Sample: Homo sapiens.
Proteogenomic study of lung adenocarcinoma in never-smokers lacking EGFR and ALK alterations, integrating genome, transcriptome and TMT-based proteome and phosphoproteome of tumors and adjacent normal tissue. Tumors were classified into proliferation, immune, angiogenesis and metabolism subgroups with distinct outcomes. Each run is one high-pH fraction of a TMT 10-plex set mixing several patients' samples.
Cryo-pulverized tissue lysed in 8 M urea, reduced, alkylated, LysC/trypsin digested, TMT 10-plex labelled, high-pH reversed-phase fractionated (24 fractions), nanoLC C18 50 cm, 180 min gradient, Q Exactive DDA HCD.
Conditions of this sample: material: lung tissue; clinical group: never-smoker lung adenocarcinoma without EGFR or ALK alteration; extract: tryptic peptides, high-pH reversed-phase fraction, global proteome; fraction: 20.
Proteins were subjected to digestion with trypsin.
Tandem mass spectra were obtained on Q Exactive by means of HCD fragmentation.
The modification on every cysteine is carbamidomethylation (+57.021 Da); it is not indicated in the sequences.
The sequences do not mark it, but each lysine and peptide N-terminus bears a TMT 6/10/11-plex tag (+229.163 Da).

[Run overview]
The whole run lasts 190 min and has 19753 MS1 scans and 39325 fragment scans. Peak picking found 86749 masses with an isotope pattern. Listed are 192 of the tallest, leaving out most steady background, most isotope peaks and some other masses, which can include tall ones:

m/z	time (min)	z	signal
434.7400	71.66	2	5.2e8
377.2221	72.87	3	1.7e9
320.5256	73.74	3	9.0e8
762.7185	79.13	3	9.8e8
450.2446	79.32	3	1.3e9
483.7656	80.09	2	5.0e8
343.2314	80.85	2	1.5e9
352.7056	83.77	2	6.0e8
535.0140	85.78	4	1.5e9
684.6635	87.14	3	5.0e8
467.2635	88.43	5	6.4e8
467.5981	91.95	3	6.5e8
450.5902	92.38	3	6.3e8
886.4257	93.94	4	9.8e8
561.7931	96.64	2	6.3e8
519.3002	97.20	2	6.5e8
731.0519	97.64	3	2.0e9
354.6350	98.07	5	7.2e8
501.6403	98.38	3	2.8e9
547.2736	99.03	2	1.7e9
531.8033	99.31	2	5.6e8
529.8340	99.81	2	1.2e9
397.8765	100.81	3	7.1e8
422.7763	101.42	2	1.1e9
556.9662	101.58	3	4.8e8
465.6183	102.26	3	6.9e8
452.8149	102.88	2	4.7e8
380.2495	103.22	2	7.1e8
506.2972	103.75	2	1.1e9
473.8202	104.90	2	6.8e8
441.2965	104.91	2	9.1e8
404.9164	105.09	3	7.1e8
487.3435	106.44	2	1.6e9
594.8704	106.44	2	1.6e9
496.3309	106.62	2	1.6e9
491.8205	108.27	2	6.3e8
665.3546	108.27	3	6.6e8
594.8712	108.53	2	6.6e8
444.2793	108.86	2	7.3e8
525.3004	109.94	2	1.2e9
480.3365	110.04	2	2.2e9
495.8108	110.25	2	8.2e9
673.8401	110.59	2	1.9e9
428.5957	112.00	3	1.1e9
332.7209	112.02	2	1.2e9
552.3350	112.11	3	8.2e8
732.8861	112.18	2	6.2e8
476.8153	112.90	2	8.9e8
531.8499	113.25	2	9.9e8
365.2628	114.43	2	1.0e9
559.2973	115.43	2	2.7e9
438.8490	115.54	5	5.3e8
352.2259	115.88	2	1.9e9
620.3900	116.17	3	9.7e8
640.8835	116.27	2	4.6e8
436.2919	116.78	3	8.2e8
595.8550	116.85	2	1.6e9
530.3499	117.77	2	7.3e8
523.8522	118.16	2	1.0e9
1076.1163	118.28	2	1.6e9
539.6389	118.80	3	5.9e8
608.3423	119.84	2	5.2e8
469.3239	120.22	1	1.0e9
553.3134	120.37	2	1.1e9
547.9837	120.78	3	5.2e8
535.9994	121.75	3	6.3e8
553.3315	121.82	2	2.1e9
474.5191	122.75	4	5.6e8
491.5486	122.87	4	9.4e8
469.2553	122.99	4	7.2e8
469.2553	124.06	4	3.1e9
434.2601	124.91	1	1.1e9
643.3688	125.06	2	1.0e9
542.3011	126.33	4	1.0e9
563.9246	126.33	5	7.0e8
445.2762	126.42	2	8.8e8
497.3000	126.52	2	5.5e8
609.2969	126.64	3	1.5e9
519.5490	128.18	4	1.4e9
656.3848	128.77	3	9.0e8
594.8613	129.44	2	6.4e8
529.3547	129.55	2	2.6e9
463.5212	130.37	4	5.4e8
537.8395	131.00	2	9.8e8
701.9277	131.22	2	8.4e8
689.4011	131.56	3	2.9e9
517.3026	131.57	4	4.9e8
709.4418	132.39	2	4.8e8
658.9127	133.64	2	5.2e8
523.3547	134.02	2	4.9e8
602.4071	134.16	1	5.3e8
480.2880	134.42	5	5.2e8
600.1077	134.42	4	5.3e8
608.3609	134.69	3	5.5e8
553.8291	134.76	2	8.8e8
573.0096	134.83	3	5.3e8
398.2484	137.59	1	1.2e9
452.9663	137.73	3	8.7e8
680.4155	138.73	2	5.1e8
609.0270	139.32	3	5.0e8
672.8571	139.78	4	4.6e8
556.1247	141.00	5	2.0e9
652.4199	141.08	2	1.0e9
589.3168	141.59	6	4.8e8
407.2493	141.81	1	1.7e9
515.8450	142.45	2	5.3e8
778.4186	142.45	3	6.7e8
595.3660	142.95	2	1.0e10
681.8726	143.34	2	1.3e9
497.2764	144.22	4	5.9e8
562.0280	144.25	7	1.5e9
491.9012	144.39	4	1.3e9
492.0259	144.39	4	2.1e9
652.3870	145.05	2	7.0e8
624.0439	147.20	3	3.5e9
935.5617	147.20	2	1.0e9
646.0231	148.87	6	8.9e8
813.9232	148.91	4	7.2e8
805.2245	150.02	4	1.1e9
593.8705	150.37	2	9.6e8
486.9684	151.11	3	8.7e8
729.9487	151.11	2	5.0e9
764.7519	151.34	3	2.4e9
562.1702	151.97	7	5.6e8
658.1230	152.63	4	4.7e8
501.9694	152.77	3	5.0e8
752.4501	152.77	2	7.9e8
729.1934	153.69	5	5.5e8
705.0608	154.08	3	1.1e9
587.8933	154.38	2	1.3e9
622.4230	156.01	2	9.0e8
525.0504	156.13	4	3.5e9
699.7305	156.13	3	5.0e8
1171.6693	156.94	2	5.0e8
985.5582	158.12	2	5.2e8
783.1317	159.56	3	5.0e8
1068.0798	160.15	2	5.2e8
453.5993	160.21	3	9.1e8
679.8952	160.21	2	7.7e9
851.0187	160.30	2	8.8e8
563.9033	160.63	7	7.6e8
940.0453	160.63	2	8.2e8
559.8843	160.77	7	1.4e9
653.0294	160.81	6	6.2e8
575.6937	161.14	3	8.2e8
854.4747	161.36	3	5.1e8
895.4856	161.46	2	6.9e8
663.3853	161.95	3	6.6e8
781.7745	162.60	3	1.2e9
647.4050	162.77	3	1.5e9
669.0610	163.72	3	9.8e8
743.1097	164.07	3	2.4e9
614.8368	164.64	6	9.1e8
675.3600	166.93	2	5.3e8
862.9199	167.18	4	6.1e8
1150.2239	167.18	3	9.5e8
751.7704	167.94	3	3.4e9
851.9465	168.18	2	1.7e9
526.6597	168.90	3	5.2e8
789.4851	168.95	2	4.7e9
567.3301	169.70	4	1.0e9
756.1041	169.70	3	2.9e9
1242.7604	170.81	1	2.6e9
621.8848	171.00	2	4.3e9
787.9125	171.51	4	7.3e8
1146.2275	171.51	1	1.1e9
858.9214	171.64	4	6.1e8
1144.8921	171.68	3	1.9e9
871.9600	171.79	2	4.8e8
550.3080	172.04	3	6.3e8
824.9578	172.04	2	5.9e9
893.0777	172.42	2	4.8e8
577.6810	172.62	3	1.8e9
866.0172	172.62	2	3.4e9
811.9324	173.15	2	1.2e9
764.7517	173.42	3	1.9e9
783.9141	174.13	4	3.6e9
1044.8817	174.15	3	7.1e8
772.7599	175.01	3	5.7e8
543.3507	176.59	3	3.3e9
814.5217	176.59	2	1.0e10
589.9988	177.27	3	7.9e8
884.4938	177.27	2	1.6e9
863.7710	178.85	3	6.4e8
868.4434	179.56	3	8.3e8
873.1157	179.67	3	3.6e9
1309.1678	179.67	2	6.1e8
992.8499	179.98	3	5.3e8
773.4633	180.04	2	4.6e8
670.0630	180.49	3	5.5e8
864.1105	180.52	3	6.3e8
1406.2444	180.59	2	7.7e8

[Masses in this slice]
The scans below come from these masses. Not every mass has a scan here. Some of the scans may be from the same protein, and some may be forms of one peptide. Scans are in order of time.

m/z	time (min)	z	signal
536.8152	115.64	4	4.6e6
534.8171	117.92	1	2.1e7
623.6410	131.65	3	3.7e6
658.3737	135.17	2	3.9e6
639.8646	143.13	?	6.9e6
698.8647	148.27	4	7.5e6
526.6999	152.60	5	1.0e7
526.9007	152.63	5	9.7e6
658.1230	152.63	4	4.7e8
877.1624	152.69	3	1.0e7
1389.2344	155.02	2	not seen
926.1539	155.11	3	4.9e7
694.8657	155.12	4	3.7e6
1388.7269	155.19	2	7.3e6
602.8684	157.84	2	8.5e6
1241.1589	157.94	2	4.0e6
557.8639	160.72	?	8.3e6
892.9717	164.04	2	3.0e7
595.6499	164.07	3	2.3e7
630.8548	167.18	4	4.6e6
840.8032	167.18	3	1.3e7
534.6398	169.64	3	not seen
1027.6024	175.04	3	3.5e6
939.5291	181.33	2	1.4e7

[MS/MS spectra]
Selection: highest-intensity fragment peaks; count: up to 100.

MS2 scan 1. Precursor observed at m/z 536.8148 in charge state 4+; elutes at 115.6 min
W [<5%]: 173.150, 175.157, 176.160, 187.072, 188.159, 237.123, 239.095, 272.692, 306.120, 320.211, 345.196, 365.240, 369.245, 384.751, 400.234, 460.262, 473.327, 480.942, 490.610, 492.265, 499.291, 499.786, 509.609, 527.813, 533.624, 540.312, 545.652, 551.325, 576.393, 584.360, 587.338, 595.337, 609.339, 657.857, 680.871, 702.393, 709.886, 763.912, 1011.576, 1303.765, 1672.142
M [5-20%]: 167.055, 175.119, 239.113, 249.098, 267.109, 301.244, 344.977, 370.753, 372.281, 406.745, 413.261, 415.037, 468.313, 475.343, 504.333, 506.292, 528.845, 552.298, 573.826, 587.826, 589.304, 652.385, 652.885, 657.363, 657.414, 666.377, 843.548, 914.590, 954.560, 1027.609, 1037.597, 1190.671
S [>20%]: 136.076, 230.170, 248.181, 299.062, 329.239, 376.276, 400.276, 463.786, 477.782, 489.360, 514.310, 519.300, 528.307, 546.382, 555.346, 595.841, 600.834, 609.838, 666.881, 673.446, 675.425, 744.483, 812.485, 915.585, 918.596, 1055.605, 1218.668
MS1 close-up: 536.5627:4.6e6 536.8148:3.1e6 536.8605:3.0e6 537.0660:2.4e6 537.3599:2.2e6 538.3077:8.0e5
Leading candidate: RVSPVGETYIHEGLK selected as M+1 (very strong)
Protein: Anthrax toxin receptor 2 (ANTXR2, P58335)
Fragment assignments:
m/z 136.08: imm Y
m/z 187.07: internal-GE
m/z 230.17: intact tag
m/z 239.11: internal-HE-CO
m/z 249.10: internal-HE-H2O
m/z 267.11: internal-HE
m/z 376.28: y1
m/z 384.75: b5++
m/z 406.75: y5++
m/z 413.26: b6++
m/z 468.31: b2-NH3
m/z 477.78: b7++
m/z 489.36: y2
m/z 519.30: b8-H2O++
m/z 528.31: b8++
m/z 546.38: y3
m/z 552.30: b13+++
m/z 555.35: b3-NH3
m/z 600.83: b9-H2O++
m/z 609.84: b9++
m/z 657.41: y4-H2O
m/z 666.38: b10++
m/z 666.88: b10++ 13C
m/z 675.43: y4
m/z 812.49: y5
m/z 954.56: b7
m/z 1027.61: a8
m/z 1037.60: b8-H2O
m/z 1055.61: b8
m/z 1190.67: a9
m/z 1218.67: b9

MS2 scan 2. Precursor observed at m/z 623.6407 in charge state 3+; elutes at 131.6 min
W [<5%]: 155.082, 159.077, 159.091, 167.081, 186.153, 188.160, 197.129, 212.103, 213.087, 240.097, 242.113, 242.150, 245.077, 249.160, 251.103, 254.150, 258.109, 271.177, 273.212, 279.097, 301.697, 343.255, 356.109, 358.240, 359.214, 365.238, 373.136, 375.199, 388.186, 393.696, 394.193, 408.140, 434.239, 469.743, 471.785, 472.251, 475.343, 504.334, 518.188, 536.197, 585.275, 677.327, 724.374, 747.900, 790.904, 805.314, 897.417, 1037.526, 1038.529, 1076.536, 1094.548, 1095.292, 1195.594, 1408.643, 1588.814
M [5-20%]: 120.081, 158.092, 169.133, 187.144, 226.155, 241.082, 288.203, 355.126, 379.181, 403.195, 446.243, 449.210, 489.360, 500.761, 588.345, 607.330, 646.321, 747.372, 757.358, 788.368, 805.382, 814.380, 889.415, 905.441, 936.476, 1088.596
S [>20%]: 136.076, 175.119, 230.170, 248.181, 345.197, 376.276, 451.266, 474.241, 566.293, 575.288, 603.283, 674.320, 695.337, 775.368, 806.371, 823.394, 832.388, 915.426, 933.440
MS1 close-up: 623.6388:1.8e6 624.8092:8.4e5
Leading candidate: DEEATGTIQEDYLR (very strong)
Protein: Myosin regulatory light chain 12A (MYL12A, P19105) (or a close relative)
Fragment assignments:
m/z 136.08: imm Y
m/z 158.09: y1-NH3
m/z 159.08: internal-TG
m/z 175.12: y1
m/z 230.17: intact tag
m/z 240.10: internal-QE-H2O
m/z 242.15: internal-IQ
m/z 245.08: internal-ED
m/z 251.10: internal-DY-CO
m/z 258.11: internal-QE
m/z 271.18: y2-NH3
m/z 279.10: internal-DY
m/z 288.20: y2
m/z 345.20: b1
m/z 355.13: internal-QED-H2O
m/z 373.14: internal-QED
m/z 403.20: y6-H2O++
m/z 408.14: internal-EDY
m/z 434.24: y3-NH3
m/z 446.24: a2
m/z 451.27: y3
m/z 474.24: b2
m/z 536.20: internal-QEDY
m/z 566.29: y4
m/z 575.29: a3
m/z 585.28: b3-H2O
m/z 603.28: b3
m/z 646.32: a4
m/z 674.32: b4
m/z 677.33: y5-H2O
m/z 695.34: y5
m/z 747.37: a5
m/z 757.36: b5-H2O
m/z 775.37: b5
m/z 805.38: y6-H2O
m/z 806.37: y6-NH3
m/z 814.38: b6-H2O
m/z 823.39: y6
m/z 832.39: b6
m/z 905.44: a7
m/z 915.43: b7-H2O
m/z 933.44: b7
m/z 936.48: y7
m/z 1037.53: y8
m/z 1038.53: y8 13C
m/z 1076.54: y9-H2O
m/z 1094.55: y9
m/z 1195.59: y10

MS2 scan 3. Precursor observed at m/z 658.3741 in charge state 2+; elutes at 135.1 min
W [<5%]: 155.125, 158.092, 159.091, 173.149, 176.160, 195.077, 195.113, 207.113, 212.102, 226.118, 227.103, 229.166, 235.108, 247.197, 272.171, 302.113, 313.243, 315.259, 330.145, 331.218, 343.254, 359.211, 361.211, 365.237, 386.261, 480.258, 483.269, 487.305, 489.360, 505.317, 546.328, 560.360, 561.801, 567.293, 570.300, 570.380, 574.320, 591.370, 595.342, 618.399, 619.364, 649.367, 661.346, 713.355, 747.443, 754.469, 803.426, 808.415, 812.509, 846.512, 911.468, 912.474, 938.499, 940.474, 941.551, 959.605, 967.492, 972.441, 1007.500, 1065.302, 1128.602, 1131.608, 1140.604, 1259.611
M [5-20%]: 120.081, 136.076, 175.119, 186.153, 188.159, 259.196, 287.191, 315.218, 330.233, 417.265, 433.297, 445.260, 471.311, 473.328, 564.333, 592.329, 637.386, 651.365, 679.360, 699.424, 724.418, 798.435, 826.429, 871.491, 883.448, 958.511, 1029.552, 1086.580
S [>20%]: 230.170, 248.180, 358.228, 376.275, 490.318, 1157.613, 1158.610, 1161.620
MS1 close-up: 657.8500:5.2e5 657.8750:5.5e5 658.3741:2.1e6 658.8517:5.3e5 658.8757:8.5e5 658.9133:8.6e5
Leading candidate: GASFSFGGK (very strong)
Protein: Protein transport protein Sec31A (SEC31A, O94979)
Fragment assignments:
m/z 120.08: imm F
m/z 230.17: intact tag
m/z 259.20: a1
m/z 287.19: b1
m/z 330.23: a2
m/z 358.23: b2
m/z 376.28: y1
m/z 417.27: a3
m/z 433.30: y2
m/z 445.26: b3
m/z 490.32: y3
m/z 564.33: a4
m/z 574.32: b4-H2O
m/z 592.33: b4
m/z 637.39: y4
m/z 649.37: precursor-H2O++
m/z 651.37: a5
m/z 661.35: b5-H2O
m/z 679.36: b5
m/z 724.42: y5
m/z 798.44: a6
m/z 808.42: b6-H2O
m/z 826.43: b6
m/z 871.49: y6
m/z 883.45: b7
m/z 912.47: a8
m/z 940.47: b8
m/z 958.51: y7
m/z 1029.55: y8

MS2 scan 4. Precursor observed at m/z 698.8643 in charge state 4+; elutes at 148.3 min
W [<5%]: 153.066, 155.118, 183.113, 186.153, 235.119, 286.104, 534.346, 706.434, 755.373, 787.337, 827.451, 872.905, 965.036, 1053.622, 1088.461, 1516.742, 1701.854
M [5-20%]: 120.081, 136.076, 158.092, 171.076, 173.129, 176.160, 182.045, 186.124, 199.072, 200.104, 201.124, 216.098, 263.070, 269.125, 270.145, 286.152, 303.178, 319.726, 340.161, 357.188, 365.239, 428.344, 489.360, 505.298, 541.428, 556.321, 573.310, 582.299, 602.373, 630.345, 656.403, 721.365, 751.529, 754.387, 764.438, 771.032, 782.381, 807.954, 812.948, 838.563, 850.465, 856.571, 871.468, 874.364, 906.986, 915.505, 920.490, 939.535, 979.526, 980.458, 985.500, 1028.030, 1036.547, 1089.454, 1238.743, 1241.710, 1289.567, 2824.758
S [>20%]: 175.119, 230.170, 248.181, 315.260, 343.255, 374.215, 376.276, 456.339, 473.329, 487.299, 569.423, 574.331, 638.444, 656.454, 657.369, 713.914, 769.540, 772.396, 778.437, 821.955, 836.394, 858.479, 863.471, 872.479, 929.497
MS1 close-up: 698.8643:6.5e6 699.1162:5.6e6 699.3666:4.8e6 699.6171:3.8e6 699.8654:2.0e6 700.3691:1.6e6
Leading candidate: LLISLSQGNRDESTNVDM(+15.99)SLAQR (very strong)
Protein: Annexin A11 (ANXA11, P50995)
Fragment assignments:
m/z 158.09: y1-NH3
m/z 173.13: internal-IS-CO
m/z 175.12: y1
m/z 183.11: internal-IS-H2O
m/z 200.10: internal-AQ
m/z 201.12: internal-IS
m/z 216.10: internal-SQ
m/z 230.17: intact tag
m/z 263.07: internal-DM(+15.99)
m/z 286.15: y2-NH3
m/z 303.18: y2
m/z 315.26: a1
m/z 343.26: b1
m/z 357.19: y3-NH3
m/z 374.22: y3
m/z 428.34: a2
m/z 456.34: b2
m/z 487.30: y4
m/z 541.43: a3
m/z 556.32: y5-H2O
m/z 569.42: b3
m/z 574.33: y5
m/z 638.44: b4-H2O
m/z 656.40: b10++
m/z 656.45: b4
m/z 657.37: y6-CH4SO
m/z 713.91: b11++
m/z 721.37: y6
m/z 751.53: b5-H2O
m/z 769.54: b5
m/z 772.40: y7-CH4SO
m/z 778.44: b12++
m/z 812.95: b13-H2O++
m/z 821.96: b13++
m/z 836.39: y7
m/z 838.56: b6-H2O
m/z 856.57: b6
m/z 863.47: b14-H2O++
m/z 871.47: y8-CH4SO
m/z 872.48: b14++
m/z 920.49: b15-H2O++
m/z 929.50: b15++
m/z 1028.03: b17-NH3++
m/z 1036.55: b17++

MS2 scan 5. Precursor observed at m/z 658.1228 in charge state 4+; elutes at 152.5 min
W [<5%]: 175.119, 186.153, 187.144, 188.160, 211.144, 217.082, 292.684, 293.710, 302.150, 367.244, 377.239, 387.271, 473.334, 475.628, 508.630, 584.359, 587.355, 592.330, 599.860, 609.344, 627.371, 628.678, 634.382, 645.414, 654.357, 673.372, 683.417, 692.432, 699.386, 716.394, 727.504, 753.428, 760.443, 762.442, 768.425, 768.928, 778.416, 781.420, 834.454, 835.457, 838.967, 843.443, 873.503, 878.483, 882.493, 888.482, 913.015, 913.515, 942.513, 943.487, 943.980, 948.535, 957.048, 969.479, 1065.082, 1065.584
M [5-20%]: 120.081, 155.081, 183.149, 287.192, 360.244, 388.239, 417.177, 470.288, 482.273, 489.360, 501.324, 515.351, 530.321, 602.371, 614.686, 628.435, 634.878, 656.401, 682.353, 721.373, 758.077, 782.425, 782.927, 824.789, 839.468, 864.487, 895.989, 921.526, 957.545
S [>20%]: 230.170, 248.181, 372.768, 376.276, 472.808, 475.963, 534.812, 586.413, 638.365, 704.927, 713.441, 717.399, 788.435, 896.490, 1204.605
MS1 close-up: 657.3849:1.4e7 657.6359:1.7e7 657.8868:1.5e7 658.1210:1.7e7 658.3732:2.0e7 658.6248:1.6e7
Leading candidate: GTITDAPGFDPLRDAEVLRK (very strong)
Protein: Annexin A11 (ANXA11, P50995)
Fragment assignments:
m/z 120.08: imm F
m/z 155.08: internal-PG
m/z 183.15: internal-PL-CO
m/z 211.14: internal-PL
m/z 217.08: internal-TD
m/z 230.17: intact tag
m/z 287.19: b1
m/z 302.15: internal-PGF
m/z 360.24: a2
m/z 367.24: internal-PLR
m/z 372.77: y4++
m/z 376.28: y1
m/z 388.24: b2
m/z 417.18: internal-PGFD
m/z 472.81: y6++
m/z 473.33: a3
m/z 475.96: y10+++
m/z 482.27: internal-DPLR
m/z 501.32: b3
m/z 515.35: y2-NH3
m/z 530.32: y7++
m/z 584.36: b4-H2O
m/z 599.86: y8-NH3++
m/z 602.37: b4
m/z 614.69: y14+++
m/z 628.44: y3-NH3
m/z 638.37: y15+++
m/z 656.40: y9-NH3++
m/z 682.35: internal-PLRDAE
m/z 699.39: b5-H2O
m/z 704.93: y10-NH3++
m/z 713.44: y10++
m/z 717.40: b5
m/z 727.50: y4-NH3
m/z 760.44: a6
m/z 762.44: y11-NH3++
m/z 788.44: b6
m/z 843.44: b14++
m/z 864.49: y13-NH3++
m/z 913.02: y14-NH3++
m/z 913.52: y14-NH3++ 13C
m/z 921.53: y14++
m/z 942.51: b8
m/z 943.49: b16++
m/z 948.54: y15-NH3++
m/z 957.05: y15++
m/z 957.55: y15++ 13C
m/z 1065.08: y17++
m/z 1065.58: y17++ 13C
m/z 1204.61: b10

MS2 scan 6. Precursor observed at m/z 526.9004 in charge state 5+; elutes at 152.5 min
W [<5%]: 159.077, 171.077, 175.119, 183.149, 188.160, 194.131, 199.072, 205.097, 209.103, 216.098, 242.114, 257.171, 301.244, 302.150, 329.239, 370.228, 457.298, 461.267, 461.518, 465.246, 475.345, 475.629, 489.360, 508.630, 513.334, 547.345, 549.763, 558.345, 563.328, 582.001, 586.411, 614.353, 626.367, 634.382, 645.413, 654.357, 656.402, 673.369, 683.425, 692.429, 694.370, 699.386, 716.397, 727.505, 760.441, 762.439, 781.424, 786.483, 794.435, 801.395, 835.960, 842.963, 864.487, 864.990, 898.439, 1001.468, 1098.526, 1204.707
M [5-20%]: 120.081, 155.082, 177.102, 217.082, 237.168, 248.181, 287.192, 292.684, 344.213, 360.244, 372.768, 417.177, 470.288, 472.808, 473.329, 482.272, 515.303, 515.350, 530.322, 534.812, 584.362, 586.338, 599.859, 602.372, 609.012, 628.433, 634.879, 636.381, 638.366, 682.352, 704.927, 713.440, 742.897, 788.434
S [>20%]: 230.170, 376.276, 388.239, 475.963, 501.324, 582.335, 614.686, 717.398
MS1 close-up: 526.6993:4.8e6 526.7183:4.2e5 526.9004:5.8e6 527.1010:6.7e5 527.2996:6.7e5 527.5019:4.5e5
Leading candidate: GTITDAPGFDPLRDAEVLRK selected as M+1 (very strong)
Protein: Annexin A11 (ANXA11, P50995)
Fragment assignments:
m/z 120.08: imm F
m/z 155.08: internal-PG
m/z 177.10: internal-GF-CO
m/z 199.07: internal-TD-H2O
m/z 205.10: internal-GF
m/z 217.08: internal-TD
m/z 230.17: intact tag
m/z 287.19: b1
m/z 302.15: internal-PGF
m/z 360.24: a2
m/z 370.23: b2-H2O
m/z 372.77: y4++
m/z 376.28: y1
m/z 388.24: b2
m/z 417.18: internal-PGFD
m/z 472.81: y6++
m/z 473.33: a3
m/z 475.96: y10+++
m/z 482.27: internal-DPLR
m/z 501.32: b3
m/z 515.35: y2-NH3
m/z 530.32: y7++
m/z 563.33: y12+++
m/z 582.34: y13+++
m/z 584.36: b4-H2O
m/z 599.86: y8-NH3++
m/z 602.37: b4
m/z 614.69: y14+++
m/z 628.43: y3-NH3
m/z 638.37: y15+++
m/z 656.40: y9-NH3++
m/z 682.35: internal-PLRDAE
m/z 699.39: b5-H2O
m/z 704.93: y10-NH3++
m/z 713.44: y10++
m/z 717.40: b5
m/z 727.51: y4-NH3
m/z 760.44: a6
m/z 762.44: y11-NH3++
m/z 788.43: b6
m/z 864.49: y13-NH3++
m/z 864.99: y13-NH3++ 13C

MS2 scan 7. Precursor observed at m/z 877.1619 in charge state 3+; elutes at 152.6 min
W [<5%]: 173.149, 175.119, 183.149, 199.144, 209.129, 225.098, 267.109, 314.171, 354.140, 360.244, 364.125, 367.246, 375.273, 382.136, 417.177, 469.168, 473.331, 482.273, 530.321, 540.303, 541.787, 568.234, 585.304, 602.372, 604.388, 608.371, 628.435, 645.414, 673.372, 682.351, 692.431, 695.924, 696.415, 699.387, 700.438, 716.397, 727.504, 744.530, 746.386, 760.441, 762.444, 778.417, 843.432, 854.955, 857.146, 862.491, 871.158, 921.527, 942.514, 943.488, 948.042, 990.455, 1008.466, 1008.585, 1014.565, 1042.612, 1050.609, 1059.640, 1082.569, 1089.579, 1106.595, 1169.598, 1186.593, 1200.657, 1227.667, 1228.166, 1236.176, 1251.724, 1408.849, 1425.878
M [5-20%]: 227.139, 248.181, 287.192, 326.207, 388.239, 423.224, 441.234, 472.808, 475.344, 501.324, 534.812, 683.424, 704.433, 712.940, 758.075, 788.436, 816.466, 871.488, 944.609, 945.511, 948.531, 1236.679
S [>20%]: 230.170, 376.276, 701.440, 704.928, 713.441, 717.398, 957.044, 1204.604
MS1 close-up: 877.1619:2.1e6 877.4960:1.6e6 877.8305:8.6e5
The same neutral mass as scan 5, at another charge and at about the same time. The peaks in common include that scan's b10, b14++, y1, y6++, y7++, y10++, y14++ and y15++.
Leading candidate: GTITDAPGFDPLRDAEVLRK (very strong)
Protein: Annexin A11 (ANXA11, P50995)
Fragment assignments:
m/z 230.17: intact tag
m/z 287.19: b1
m/z 360.24: a2
m/z 367.25: internal-PLR
m/z 376.28: y1
m/z 388.24: b2
m/z 417.18: internal-PGFD
m/z 472.81: y6++
m/z 473.33: a3
m/z 482.27: internal-DPLR
m/z 501.32: b3
m/z 530.32: y7++
m/z 602.37: b4
m/z 608.37: y8++
m/z 628.44: y3-NH3
m/z 682.35: internal-PLRDAE
m/z 699.39: b5-H2O
m/z 704.43: y10-H2O++
m/z 704.93: y10-NH3++
m/z 713.44: y10++
m/z 717.40: b5
m/z 727.50: y4-NH3
m/z 744.53: y4
m/z 760.44: a6
m/z 762.44: y11-NH3++
m/z 788.44: b6
m/z 843.43: b14++
m/z 871.16: precursor-H2O+++
m/z 871.49: precursor-NH3+++
m/z 921.53: y14++
m/z 942.51: b8
m/z 944.61: y6
m/z 948.04: y15-H2O++
m/z 948.53: y15-NH3++
m/z 957.04: y15++
m/z 1014.57: y16++
m/z 1042.61: y7-NH3
m/z 1059.64: y7
m/z 1089.58: b9
m/z 1186.59: b10-H2O
m/z 1204.60: b10
m/z 1408.85: y10-NH3
m/z 1425.88: y10

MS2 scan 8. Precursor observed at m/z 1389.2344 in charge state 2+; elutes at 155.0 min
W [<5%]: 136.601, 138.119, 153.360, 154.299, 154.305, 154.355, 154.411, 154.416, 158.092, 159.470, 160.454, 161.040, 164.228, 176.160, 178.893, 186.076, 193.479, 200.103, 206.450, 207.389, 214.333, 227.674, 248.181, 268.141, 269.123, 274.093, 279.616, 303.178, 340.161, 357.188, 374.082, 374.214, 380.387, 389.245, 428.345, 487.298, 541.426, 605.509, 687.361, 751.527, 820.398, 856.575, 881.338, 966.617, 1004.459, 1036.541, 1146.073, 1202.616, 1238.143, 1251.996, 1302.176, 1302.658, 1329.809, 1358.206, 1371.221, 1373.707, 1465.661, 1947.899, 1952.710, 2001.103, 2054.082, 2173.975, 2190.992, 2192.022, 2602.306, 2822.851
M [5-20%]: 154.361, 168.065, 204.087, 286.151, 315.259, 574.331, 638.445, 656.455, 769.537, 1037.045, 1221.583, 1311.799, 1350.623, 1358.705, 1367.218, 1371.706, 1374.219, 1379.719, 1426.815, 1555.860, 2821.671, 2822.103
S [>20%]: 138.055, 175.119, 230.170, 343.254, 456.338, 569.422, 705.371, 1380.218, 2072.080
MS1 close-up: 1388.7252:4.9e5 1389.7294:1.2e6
Leading candidate: LLISLSQGNRDESTNVDMSLAQR selected as M+1 (very strong)
Protein: Annexin A11 (ANXA11, P50995)
Fragment assignments:
m/z 158.09: y1-NH3
m/z 175.12: y1
m/z 200.10: internal-AQ
m/z 230.17: intact tag
m/z 286.15: y2-NH3
m/z 303.18: y2
m/z 315.26: a1
m/z 343.25: b1
m/z 357.19: y3-NH3
m/z 374.21: y3
m/z 428.35: a2
m/z 456.34: b2
m/z 487.30: y4
m/z 541.43: a3
m/z 569.42: b3
m/z 574.33: y5
m/z 638.45: b4-H2O
m/z 656.46: b4
m/z 687.36: y6-H2O
m/z 705.37: y6
m/z 751.53: b5-H2O
m/z 769.54: b5
m/z 820.40: y7
m/z 856.58: b6
m/z 966.62: b7-H2O
m/z 1004.46: y18++
m/z 1036.54: b17++
m/z 1037.05: b17++ 13C
m/z 1221.58: y11
m/z 1311.80: b10
m/z 1350.62: y12
m/z 1379.72: precursor-H2O++
m/z 1380.22: precursor-NH3++
m/z 1426.82: b11
m/z 1465.66: y13
m/z 1555.86: b12
m/z 2054.08: b17-H2O
m/z 2072.08: b17
m/z 2190.99: y20-NH3

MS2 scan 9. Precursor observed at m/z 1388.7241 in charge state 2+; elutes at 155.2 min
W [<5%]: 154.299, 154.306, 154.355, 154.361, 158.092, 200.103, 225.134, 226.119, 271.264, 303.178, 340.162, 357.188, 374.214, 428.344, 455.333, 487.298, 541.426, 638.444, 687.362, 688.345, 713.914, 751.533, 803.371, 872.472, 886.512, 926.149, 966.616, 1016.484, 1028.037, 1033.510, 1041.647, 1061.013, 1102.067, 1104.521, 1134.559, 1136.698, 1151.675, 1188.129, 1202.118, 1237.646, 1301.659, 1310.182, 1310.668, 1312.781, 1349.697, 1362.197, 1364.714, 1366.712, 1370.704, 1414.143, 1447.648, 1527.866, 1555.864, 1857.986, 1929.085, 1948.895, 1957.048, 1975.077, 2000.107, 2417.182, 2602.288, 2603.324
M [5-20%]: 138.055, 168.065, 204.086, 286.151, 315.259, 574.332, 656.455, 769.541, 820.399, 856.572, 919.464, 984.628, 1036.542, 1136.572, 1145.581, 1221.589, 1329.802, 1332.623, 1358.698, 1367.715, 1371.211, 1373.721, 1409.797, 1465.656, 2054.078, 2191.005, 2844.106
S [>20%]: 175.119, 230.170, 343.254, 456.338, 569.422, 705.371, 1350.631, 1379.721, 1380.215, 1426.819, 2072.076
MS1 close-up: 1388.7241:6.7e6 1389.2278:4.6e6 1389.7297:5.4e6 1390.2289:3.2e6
Compared with scan 4, the neutral mass is about 15.99 Da lighter. Shared peaks include that scan's b11++, b14++, b17++, y1, y2, y3, y4 and y5. Moved by the same mass: that scan's y6 to 705.37, y7 to 820.40.
Leading candidate: LLISLSQGNRDESTNVDMSLAQR (very strong)
Protein: Annexin A11 (ANXA11, P50995)
Fragment assignments:
m/z 158.09: y1-NH3
m/z 175.12: y1
m/z 200.10: internal-AQ
m/z 230.17: intact tag
m/z 286.15: y2-NH3
m/z 303.18: y2
m/z 315.26: a1
m/z 343.25: b1
m/z 357.19: y3-NH3
m/z 374.21: y3
m/z 428.34: a2
m/z 456.34: b2
m/z 487.30: y4
m/z 541.43: a3
m/z 569.42: b3
m/z 574.33: y5
m/z 638.44: b4-H2O
m/z 656.46: b4
m/z 687.36: y6-H2O
m/z 688.35: y6-NH3
m/z 705.37: y6
m/z 713.91: b11++
m/z 751.53: b5-H2O
m/z 769.54: b5
m/z 803.37: y7-NH3
m/z 820.40: y7
m/z 856.57: b6
m/z 872.47: b14++
m/z 919.46: y8
m/z 966.62: b7-H2O
m/z 984.63: b7
m/z 1016.48: y9-NH3
m/z 1028.04: b17-NH3++
m/z 1033.51: y9
m/z 1036.54: b17++
m/z 1041.65: b8
m/z 1061.01: y19++
m/z 1102.07: b18++
m/z 1104.52: y20++
m/z 1134.56: y10
m/z 1136.57: b19-H2O++
m/z 1145.58: b19++
m/z 1202.12: b20++
m/z 1221.59: y11
m/z 1237.65: b21++
m/z 1301.66: b22++
m/z 1332.62: y12-H2O
m/z 1350.63: y12
m/z 1379.72: precursor-H2O++
m/z 1380.22: precursor-NH3++
m/z 1409.80: b11-NH3
m/z 1426.82: b11
m/z 1447.65: y13-H2O
m/z 1465.66: y13
m/z 1527.87: a12
m/z 1555.86: b12
m/z 1857.99: b15
m/z 1957.05: b16
m/z 2054.08: b17-H2O
m/z 2072.08: b17
m/z 2191.01: y20-NH3
m/z 2417.18: y22-NH3

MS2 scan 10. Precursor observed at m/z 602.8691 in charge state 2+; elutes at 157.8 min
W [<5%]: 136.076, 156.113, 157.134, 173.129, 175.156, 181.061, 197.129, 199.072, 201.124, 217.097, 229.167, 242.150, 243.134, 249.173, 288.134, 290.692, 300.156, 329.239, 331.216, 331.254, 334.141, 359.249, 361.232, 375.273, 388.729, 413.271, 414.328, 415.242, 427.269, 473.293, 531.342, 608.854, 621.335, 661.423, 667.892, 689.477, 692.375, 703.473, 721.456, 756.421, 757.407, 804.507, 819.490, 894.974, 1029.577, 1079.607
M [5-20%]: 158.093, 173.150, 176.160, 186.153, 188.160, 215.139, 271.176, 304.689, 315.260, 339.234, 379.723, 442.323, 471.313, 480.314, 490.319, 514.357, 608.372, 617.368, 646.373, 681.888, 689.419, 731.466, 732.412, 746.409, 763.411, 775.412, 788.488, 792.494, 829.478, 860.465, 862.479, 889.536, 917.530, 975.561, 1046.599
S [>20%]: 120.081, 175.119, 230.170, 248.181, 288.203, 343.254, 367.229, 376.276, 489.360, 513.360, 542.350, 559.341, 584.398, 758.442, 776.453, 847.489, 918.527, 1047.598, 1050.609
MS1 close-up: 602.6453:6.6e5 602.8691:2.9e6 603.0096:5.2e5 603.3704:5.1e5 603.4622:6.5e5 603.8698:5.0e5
Leading candidate: LVAAFGELR (very strong)
Protein: von Willebrand factor A domain-containing protein 8 (VWA8, A3KMH1)
Fragment assignments:
m/z 120.08: imm F
m/z 158.09: y1-NH3
m/z 175.12: y1
m/z 230.17: intact tag
m/z 242.15: internal-VAA
m/z 271.18: y2-NH3
m/z 288.20: y2
m/z 300.16: internal-GEL
m/z 315.26: a1
m/z 334.14: internal-FGE
m/z 343.25: b1
m/z 414.33: a2
m/z 442.32: b2
m/z 513.36: b3
m/z 584.40: b4
m/z 621.34: y5
m/z 692.38: y6
m/z 703.47: a5
m/z 731.47: b5
m/z 763.41: y7
m/z 788.49: b6
m/z 862.48: y8
m/z 889.54: a7
m/z 917.53: b7

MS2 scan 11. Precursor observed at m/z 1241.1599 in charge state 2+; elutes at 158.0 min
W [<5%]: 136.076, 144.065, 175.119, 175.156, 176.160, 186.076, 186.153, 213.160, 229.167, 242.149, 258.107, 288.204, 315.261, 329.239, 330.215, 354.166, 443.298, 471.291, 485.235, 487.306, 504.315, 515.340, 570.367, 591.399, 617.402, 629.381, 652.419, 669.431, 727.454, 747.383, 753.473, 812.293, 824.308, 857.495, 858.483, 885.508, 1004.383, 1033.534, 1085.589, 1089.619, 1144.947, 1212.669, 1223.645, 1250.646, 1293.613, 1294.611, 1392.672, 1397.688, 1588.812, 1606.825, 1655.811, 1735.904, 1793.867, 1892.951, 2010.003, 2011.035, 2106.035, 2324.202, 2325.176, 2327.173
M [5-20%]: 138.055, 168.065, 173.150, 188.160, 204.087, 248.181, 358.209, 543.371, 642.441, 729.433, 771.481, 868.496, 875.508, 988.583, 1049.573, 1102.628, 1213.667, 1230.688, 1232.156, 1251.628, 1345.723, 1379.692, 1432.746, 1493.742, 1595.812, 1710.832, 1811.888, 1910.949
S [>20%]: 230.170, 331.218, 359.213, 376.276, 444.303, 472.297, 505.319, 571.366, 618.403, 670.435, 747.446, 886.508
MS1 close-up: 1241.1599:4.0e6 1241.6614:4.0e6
Leading candidate: EIVVTDYSDQNLQELEK (very strong)
Protein: Nicotinamide N-methyltransferase (NNMT, P40261)
Fragment assignments:
m/z 136.08: imm Y
m/z 213.16: internal-IV
m/z 230.17: intact tag
m/z 242.15: internal-LQ
m/z 258.11: internal-QE
m/z 331.22: a1
m/z 359.21: b1
m/z 376.28: y1
m/z 444.30: a2
m/z 472.30: b2
m/z 485.24: internal-NLQE
m/z 487.31: y2-H2O
m/z 505.32: y2
m/z 543.37: a3
m/z 571.37: b3
m/z 618.40: y3
m/z 642.44: a4
m/z 652.42: b4-H2O
m/z 670.44: b4
m/z 729.43: y4-H2O
m/z 747.45: y4
m/z 753.47: b5-H2O
m/z 771.48: b5
m/z 857.50: y5-H2O
m/z 858.48: y5-NH3
m/z 868.50: b6-H2O
m/z 875.51: y5
m/z 886.51: b6
m/z 988.58: y6
m/z 1049.57: b7
m/z 1102.63: y7
m/z 1212.67: y8-H2O
m/z 1213.67: y8-NH3
m/z 1230.69: y8
m/z 1232.16: precursor-H2O++
m/z 1251.63: b9
m/z 1345.72: y9
m/z 1379.69: b10
m/z 1432.75: y10
m/z 1493.74: b11
m/z 1588.81: b12-H2O
m/z 1595.81: y11
m/z 1606.83: b12
m/z 1710.83: y12
m/z 1793.87: y13-H2O
m/z 1811.89: y13
m/z 1892.95: y14-H2O
m/z 1910.95: y14
m/z 2106.04: b16

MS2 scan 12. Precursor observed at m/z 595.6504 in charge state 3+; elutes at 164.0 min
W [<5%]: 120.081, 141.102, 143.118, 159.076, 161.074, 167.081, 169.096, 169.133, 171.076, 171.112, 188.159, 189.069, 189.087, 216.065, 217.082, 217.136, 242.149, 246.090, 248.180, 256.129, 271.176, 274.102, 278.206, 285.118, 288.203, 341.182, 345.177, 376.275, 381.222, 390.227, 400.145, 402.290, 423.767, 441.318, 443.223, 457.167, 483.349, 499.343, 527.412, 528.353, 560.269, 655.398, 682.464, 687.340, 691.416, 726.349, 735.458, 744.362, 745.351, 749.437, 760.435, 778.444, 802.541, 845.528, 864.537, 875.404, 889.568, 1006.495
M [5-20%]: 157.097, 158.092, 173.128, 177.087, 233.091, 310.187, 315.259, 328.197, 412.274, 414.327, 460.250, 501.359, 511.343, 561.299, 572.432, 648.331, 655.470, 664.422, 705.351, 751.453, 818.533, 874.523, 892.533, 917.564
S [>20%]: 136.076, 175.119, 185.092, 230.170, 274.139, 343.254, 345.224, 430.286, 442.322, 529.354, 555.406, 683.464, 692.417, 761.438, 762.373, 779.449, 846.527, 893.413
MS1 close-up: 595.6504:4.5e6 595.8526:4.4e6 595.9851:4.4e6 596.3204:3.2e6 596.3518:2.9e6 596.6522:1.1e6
Leading candidate: ISVYSIMGGSTDGLR (very strong)
Protein: Protein transport protein Sec31A (SEC31A, O94979)
Fragment assignments:
m/z 136.08: imm Y
m/z 143.12: internal-GL-CO
m/z 158.09: y1-NH3
m/z 161.07: internal-MG-CO
m/z 171.08: internal-ST-H2O
m/z 171.11: internal-GL
m/z 175.12: y1
m/z 189.07: internal-MG
m/z 189.09: internal-ST
m/z 217.08: internal-TD
m/z 230.17: intact tag
m/z 246.09: internal-MGG
m/z 271.18: y2-NH3
m/z 274.10: internal-TDG
m/z 288.20: y2
m/z 315.26: a1
m/z 328.20: y3-NH3
m/z 343.25: b1
m/z 345.22: y3
m/z 402.29: a2
m/z 412.27: b2-H2O
m/z 430.29: b2
m/z 443.22: y4-NH3
m/z 460.25: y4
m/z 501.36: a3
m/z 511.34: b3-H2O
m/z 529.35: b3
m/z 561.30: y5
m/z 648.33: y6
m/z 664.42: a4
m/z 687.34: y7-H2O
m/z 692.42: b4
m/z 705.35: y7
m/z 744.36: y8-H2O
m/z 745.35: y8-NH3
m/z 751.45: a5
m/z 761.44: b5-H2O
m/z 762.37: y8
m/z 779.45: b5
m/z 864.54: a6
m/z 874.52: b6-H2O
m/z 875.40: y9-H2O
m/z 892.53: b6
m/z 893.41: y9
m/z 1006.50: y10

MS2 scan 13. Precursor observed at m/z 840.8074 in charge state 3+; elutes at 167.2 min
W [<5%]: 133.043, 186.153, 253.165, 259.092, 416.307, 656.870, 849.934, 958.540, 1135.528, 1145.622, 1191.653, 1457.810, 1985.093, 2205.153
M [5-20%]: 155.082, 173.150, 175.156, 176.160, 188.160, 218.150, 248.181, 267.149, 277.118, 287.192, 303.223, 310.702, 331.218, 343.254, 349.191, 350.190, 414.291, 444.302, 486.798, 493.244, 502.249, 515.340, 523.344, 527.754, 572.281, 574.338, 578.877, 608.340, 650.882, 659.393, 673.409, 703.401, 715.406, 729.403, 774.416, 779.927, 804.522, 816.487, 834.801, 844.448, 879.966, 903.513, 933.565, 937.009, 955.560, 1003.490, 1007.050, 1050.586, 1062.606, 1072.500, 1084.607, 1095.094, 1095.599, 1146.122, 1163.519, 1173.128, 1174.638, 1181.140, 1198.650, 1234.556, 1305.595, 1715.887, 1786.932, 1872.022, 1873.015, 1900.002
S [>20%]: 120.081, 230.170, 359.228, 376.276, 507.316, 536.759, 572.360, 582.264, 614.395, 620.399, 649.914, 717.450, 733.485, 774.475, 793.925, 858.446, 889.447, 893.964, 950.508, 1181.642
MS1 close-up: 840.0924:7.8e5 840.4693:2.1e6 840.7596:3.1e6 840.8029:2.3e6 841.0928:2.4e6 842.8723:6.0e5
Leading candidate: TLQMLRENLEEEAIIMK selected as M+1 (very strong)
Protein: NADH dehydrogenase [ubiquinone] 1 alpha subcomplex subunit 13 (NDUFA13, Q9P0J0)
Fragment assignments:
m/z 230.17: intact tag
m/z 259.09: internal-EE
m/z 303.22: a1
m/z 310.70: y3++
m/z 331.22: b1
m/z 376.28: y1
m/z 416.31: a2
m/z 444.30: b2
m/z 486.80: b6++
m/z 507.32: y2
m/z 572.36: b3
m/z 608.34: b8++
m/z 620.40: y3
m/z 703.40: b4
m/z 729.40: b10++
m/z 733.49: y4
m/z 774.42: y11++
m/z 793.93: b11++
m/z 804.52: y5
m/z 816.49: b5
m/z 834.80: precursor-NH3+++
m/z 849.93: b12-NH3++
m/z 858.45: b12++
m/z 893.96: b13++
m/z 933.57: y6
m/z 950.51: b14++
m/z 955.56: b6-NH3
m/z 1007.05: b15++
m/z 1062.61: y7
m/z 1084.61: b7-NH3
m/z 1095.09: y16++
m/z 1095.60: y16++ 13C
m/z 1191.65: y8
m/z 1198.65: b8-NH3
m/z 1457.81: b10
m/z 1715.89: b12
m/z 1786.93: b13
m/z 1872.02: a14
m/z 1873.02: a14 13C
m/z 1900.00: b14

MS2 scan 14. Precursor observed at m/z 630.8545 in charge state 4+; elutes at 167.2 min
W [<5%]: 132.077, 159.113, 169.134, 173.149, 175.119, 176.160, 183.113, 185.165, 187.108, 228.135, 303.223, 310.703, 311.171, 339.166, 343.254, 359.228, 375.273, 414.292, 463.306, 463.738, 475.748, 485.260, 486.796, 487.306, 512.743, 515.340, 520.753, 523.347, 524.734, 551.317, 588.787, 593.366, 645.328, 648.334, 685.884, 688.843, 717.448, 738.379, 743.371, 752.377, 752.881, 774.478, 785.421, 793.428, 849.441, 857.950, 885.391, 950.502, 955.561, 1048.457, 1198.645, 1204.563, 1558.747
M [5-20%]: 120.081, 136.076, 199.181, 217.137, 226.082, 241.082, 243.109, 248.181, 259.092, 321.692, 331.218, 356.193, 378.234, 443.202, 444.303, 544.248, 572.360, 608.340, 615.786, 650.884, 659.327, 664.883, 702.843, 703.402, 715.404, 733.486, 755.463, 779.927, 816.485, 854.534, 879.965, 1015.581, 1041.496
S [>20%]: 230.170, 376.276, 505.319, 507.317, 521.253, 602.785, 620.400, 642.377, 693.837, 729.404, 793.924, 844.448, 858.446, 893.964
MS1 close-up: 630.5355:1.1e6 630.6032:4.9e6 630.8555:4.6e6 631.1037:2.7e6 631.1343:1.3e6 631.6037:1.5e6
Leading candidate: TLQMLRENLEEEAIIMK selected as M+1 (very strong)
Protein: NADH dehydrogenase [ubiquinone] 1 alpha subcomplex subunit 13 (NDUFA13, Q9P0J0)
Fragment assignments:
m/z 228.14: internal-NL
m/z 230.17: intact tag
m/z 241.08: internal-EE-H2O
m/z 259.09: internal-EE
m/z 303.22: a1
m/z 310.70: y3++
m/z 331.22: b1
m/z 376.28: y1
m/z 444.30: b2
m/z 486.80: b6++
m/z 507.32: y2
m/z 551.32: b7++
m/z 572.36: b3
m/z 608.34: b8++
m/z 620.40: y3
m/z 664.88: b9++
m/z 703.40: b4
m/z 729.40: b10++
m/z 733.49: y4
m/z 793.92: b11++
m/z 816.49: b5
m/z 849.44: b12-H2O++
m/z 858.45: b12++
m/z 893.96: b13++
m/z 950.50: b14++
m/z 955.56: b6-NH3
m/z 1198.65: b8-NH3

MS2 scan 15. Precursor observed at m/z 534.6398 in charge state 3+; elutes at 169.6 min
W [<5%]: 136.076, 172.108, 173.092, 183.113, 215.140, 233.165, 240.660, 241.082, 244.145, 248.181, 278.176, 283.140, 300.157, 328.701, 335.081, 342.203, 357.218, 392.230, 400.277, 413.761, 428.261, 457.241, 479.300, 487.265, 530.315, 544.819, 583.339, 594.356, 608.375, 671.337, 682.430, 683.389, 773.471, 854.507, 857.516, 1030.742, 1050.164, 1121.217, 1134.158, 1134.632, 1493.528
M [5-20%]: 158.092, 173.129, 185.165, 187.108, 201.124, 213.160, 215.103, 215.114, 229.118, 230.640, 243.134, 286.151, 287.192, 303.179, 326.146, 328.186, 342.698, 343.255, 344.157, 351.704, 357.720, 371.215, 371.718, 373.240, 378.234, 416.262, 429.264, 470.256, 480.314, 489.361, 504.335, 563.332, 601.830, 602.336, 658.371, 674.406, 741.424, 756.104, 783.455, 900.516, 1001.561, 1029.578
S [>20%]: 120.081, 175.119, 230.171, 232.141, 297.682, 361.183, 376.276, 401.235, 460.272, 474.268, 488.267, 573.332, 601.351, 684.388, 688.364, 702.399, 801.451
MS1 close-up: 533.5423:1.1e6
Leading candidate: GNSLTVLDVLEGR (very strong)
Protein: von Willebrand factor A domain-containing protein 8 (VWA8, A3KMH1)
Fragment assignments:
m/z 158.09: y1-NH3
m/z 173.13: internal-SL-CO
m/z 175.12: y1
m/z 183.11: internal-SL-H2O
m/z 185.17: internal-VL-CO
m/z 187.11: internal-DV-CO
m/z 201.12: internal-SL
m/z 213.16: internal-VL
m/z 215.10: internal-DV
m/z 215.11: y2-NH3
m/z 215.14: internal-LT
m/z 229.12: internal-LD
m/z 230.17: intact tag
m/z 232.14: y2
m/z 243.13: internal-LE
m/z 287.19: b1
m/z 300.16: internal-LEG
m/z 328.19: internal-VLD
m/z 342.20: internal-VLE
m/z 344.16: y3-NH3
m/z 361.18: y3
m/z 373.24: a2
m/z 401.24: b2
m/z 457.24: y4-NH3
m/z 460.27: a3
m/z 470.26: b3-H2O
m/z 474.27: y4
m/z 488.27: b3
m/z 573.33: y5
m/z 583.34: b4-H2O
m/z 601.35: b4
m/z 658.37: y12++
m/z 671.34: y6-NH3
m/z 674.41: a5
m/z 684.39: b5-H2O
m/z 688.36: y6
m/z 702.40: b5
m/z 783.46: b6-H2O
m/z 900.52: y8
m/z 1001.56: y9
m/z 1029.58: b8

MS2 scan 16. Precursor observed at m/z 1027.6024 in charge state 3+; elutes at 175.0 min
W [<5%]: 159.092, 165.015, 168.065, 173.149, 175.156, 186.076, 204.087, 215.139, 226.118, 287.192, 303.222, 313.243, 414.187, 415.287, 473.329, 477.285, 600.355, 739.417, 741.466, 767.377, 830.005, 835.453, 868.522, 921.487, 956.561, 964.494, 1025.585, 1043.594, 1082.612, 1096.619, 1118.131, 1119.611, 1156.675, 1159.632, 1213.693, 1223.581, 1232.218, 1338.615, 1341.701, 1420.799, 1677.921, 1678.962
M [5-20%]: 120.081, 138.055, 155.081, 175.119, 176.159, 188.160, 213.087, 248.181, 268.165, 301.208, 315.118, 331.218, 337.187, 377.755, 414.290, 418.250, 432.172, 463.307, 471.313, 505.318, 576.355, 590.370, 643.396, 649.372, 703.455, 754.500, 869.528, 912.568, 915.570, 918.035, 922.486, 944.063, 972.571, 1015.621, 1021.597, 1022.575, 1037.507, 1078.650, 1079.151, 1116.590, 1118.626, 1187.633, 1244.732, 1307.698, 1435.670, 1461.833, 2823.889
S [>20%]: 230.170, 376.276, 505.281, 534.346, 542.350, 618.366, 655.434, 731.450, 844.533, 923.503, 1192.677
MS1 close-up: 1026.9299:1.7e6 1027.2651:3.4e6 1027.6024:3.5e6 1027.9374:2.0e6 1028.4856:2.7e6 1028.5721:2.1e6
Leading candidate: TSSIIIALTDGKLDGLVPSYAEK selected as M+2 (very strong)
Protein: Anthrax toxin receptor 2 (ANTXR2, P58335)
Fragment assignments:
m/z 215.14: internal-LT
m/z 230.17: intact tag
m/z 303.22: a1
m/z 331.22: b1
m/z 376.28: y1
m/z 415.29: internal-GK
m/z 418.25: b2
m/z 477.29: a3
m/z 505.28: b3
m/z 505.32: y2
m/z 576.36: y3
m/z 590.37: a4
m/z 600.36: b4-H2O
m/z 618.37: b4
m/z 643.40: internal-DGKL
m/z 703.46: a5
m/z 731.45: b5
m/z 739.42: y4
m/z 830.01: b12++
m/z 844.53: b6
m/z 915.57: b7
m/z 918.04: y13++
m/z 923.50: y6
m/z 944.06: b14++
m/z 972.57: b15++
m/z 1022.58: y7
m/z 1078.65: b17++
m/z 1079.15: b17++ 13C
m/z 1082.61: y16++
m/z 1118.13: y17++
m/z 1118.63: y8-NH3
m/z 1192.68: y9
m/z 1244.73: b10
m/z 1307.70: y10
m/z 1420.80: y11

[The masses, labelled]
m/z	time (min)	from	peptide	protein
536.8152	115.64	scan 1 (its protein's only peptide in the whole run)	RVSPVGETYIHEGLK selected as M+1	ANTXR2 (rests on one peptide)
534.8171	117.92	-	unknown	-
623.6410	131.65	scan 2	DEEATGTIQEDYLR	MYL12A (or a close relative)
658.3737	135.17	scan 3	GASFSFGGK	SEC31A
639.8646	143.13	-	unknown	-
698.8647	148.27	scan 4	LLISLSQGNRDESTNVDM(+15.99)SLAQR	ANXA11
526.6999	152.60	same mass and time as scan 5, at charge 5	GTITDAPGFDPLRDAEVLRK	ANXA11
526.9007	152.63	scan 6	GTITDAPGFDPLRDAEVLRK selected as M+1	ANXA11
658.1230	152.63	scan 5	GTITDAPGFDPLRDAEVLRK	ANXA11
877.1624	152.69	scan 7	GTITDAPGFDPLRDAEVLRK	ANXA11
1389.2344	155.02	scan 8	LLISLSQGNRDESTNVDMSLAQR selected as M+1	ANXA11
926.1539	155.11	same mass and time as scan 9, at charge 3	LLISLSQGNRDESTNVDMSLAQR	ANXA11
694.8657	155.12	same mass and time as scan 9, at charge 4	LLISLSQGNRDESTNVDMSLAQR	ANXA11
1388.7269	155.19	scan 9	LLISLSQGNRDESTNVDMSLAQR	ANXA11
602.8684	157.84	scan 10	LVAAFGELR	VWA8
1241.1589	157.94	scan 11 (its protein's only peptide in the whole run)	EIVVTDYSDQNLQELEK	NNMT (rests on one peptide)
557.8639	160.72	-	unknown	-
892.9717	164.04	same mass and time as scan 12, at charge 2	ISVYSIMGGSTDGLR	SEC31A
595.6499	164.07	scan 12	ISVYSIMGGSTDGLR	SEC31A
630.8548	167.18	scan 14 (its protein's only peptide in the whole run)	TLQMLRENLEEEAIIMK selected as M+1	NDUFA13 (rests on one peptide)
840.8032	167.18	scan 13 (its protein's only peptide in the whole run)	TLQMLRENLEEEAIIMK selected as M+1	NDUFA13 (rests on one peptide)
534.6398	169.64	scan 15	GNSLTVLDVLEGR	VWA8
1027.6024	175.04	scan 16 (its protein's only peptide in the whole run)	TSSIIIALTDGKLDGLVPSYAEK selected as M+2	ANTXR2 (rests on one peptide)
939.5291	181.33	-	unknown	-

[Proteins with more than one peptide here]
- Scans 1 and 16: 2 peptides of Anthrax toxin receptor 2 (ANTXR2, P58335). These scans cover residues 111-125 and 139-161 of its 489 residues.
- Scans 3 and 12: 2 peptides of Protein transport protein Sec31A (SEC31A, O94979). These scans cover residues 328-342 and 395-403 of its 1220 residues.
- Scans 4, 5, 6, 7, 8 and 9: 2 peptides of Annexin A11 (ANXA11, P50995). These scans cover residues 192-211 and 337-359 of its 505 residues.
- Scans 10 and 15: 2 peptides of von Willebrand factor A domain-containing protein 8 (VWA8, A3KMH1). These scans cover residues 955-963 and 1247-1259 of its 1905 residues.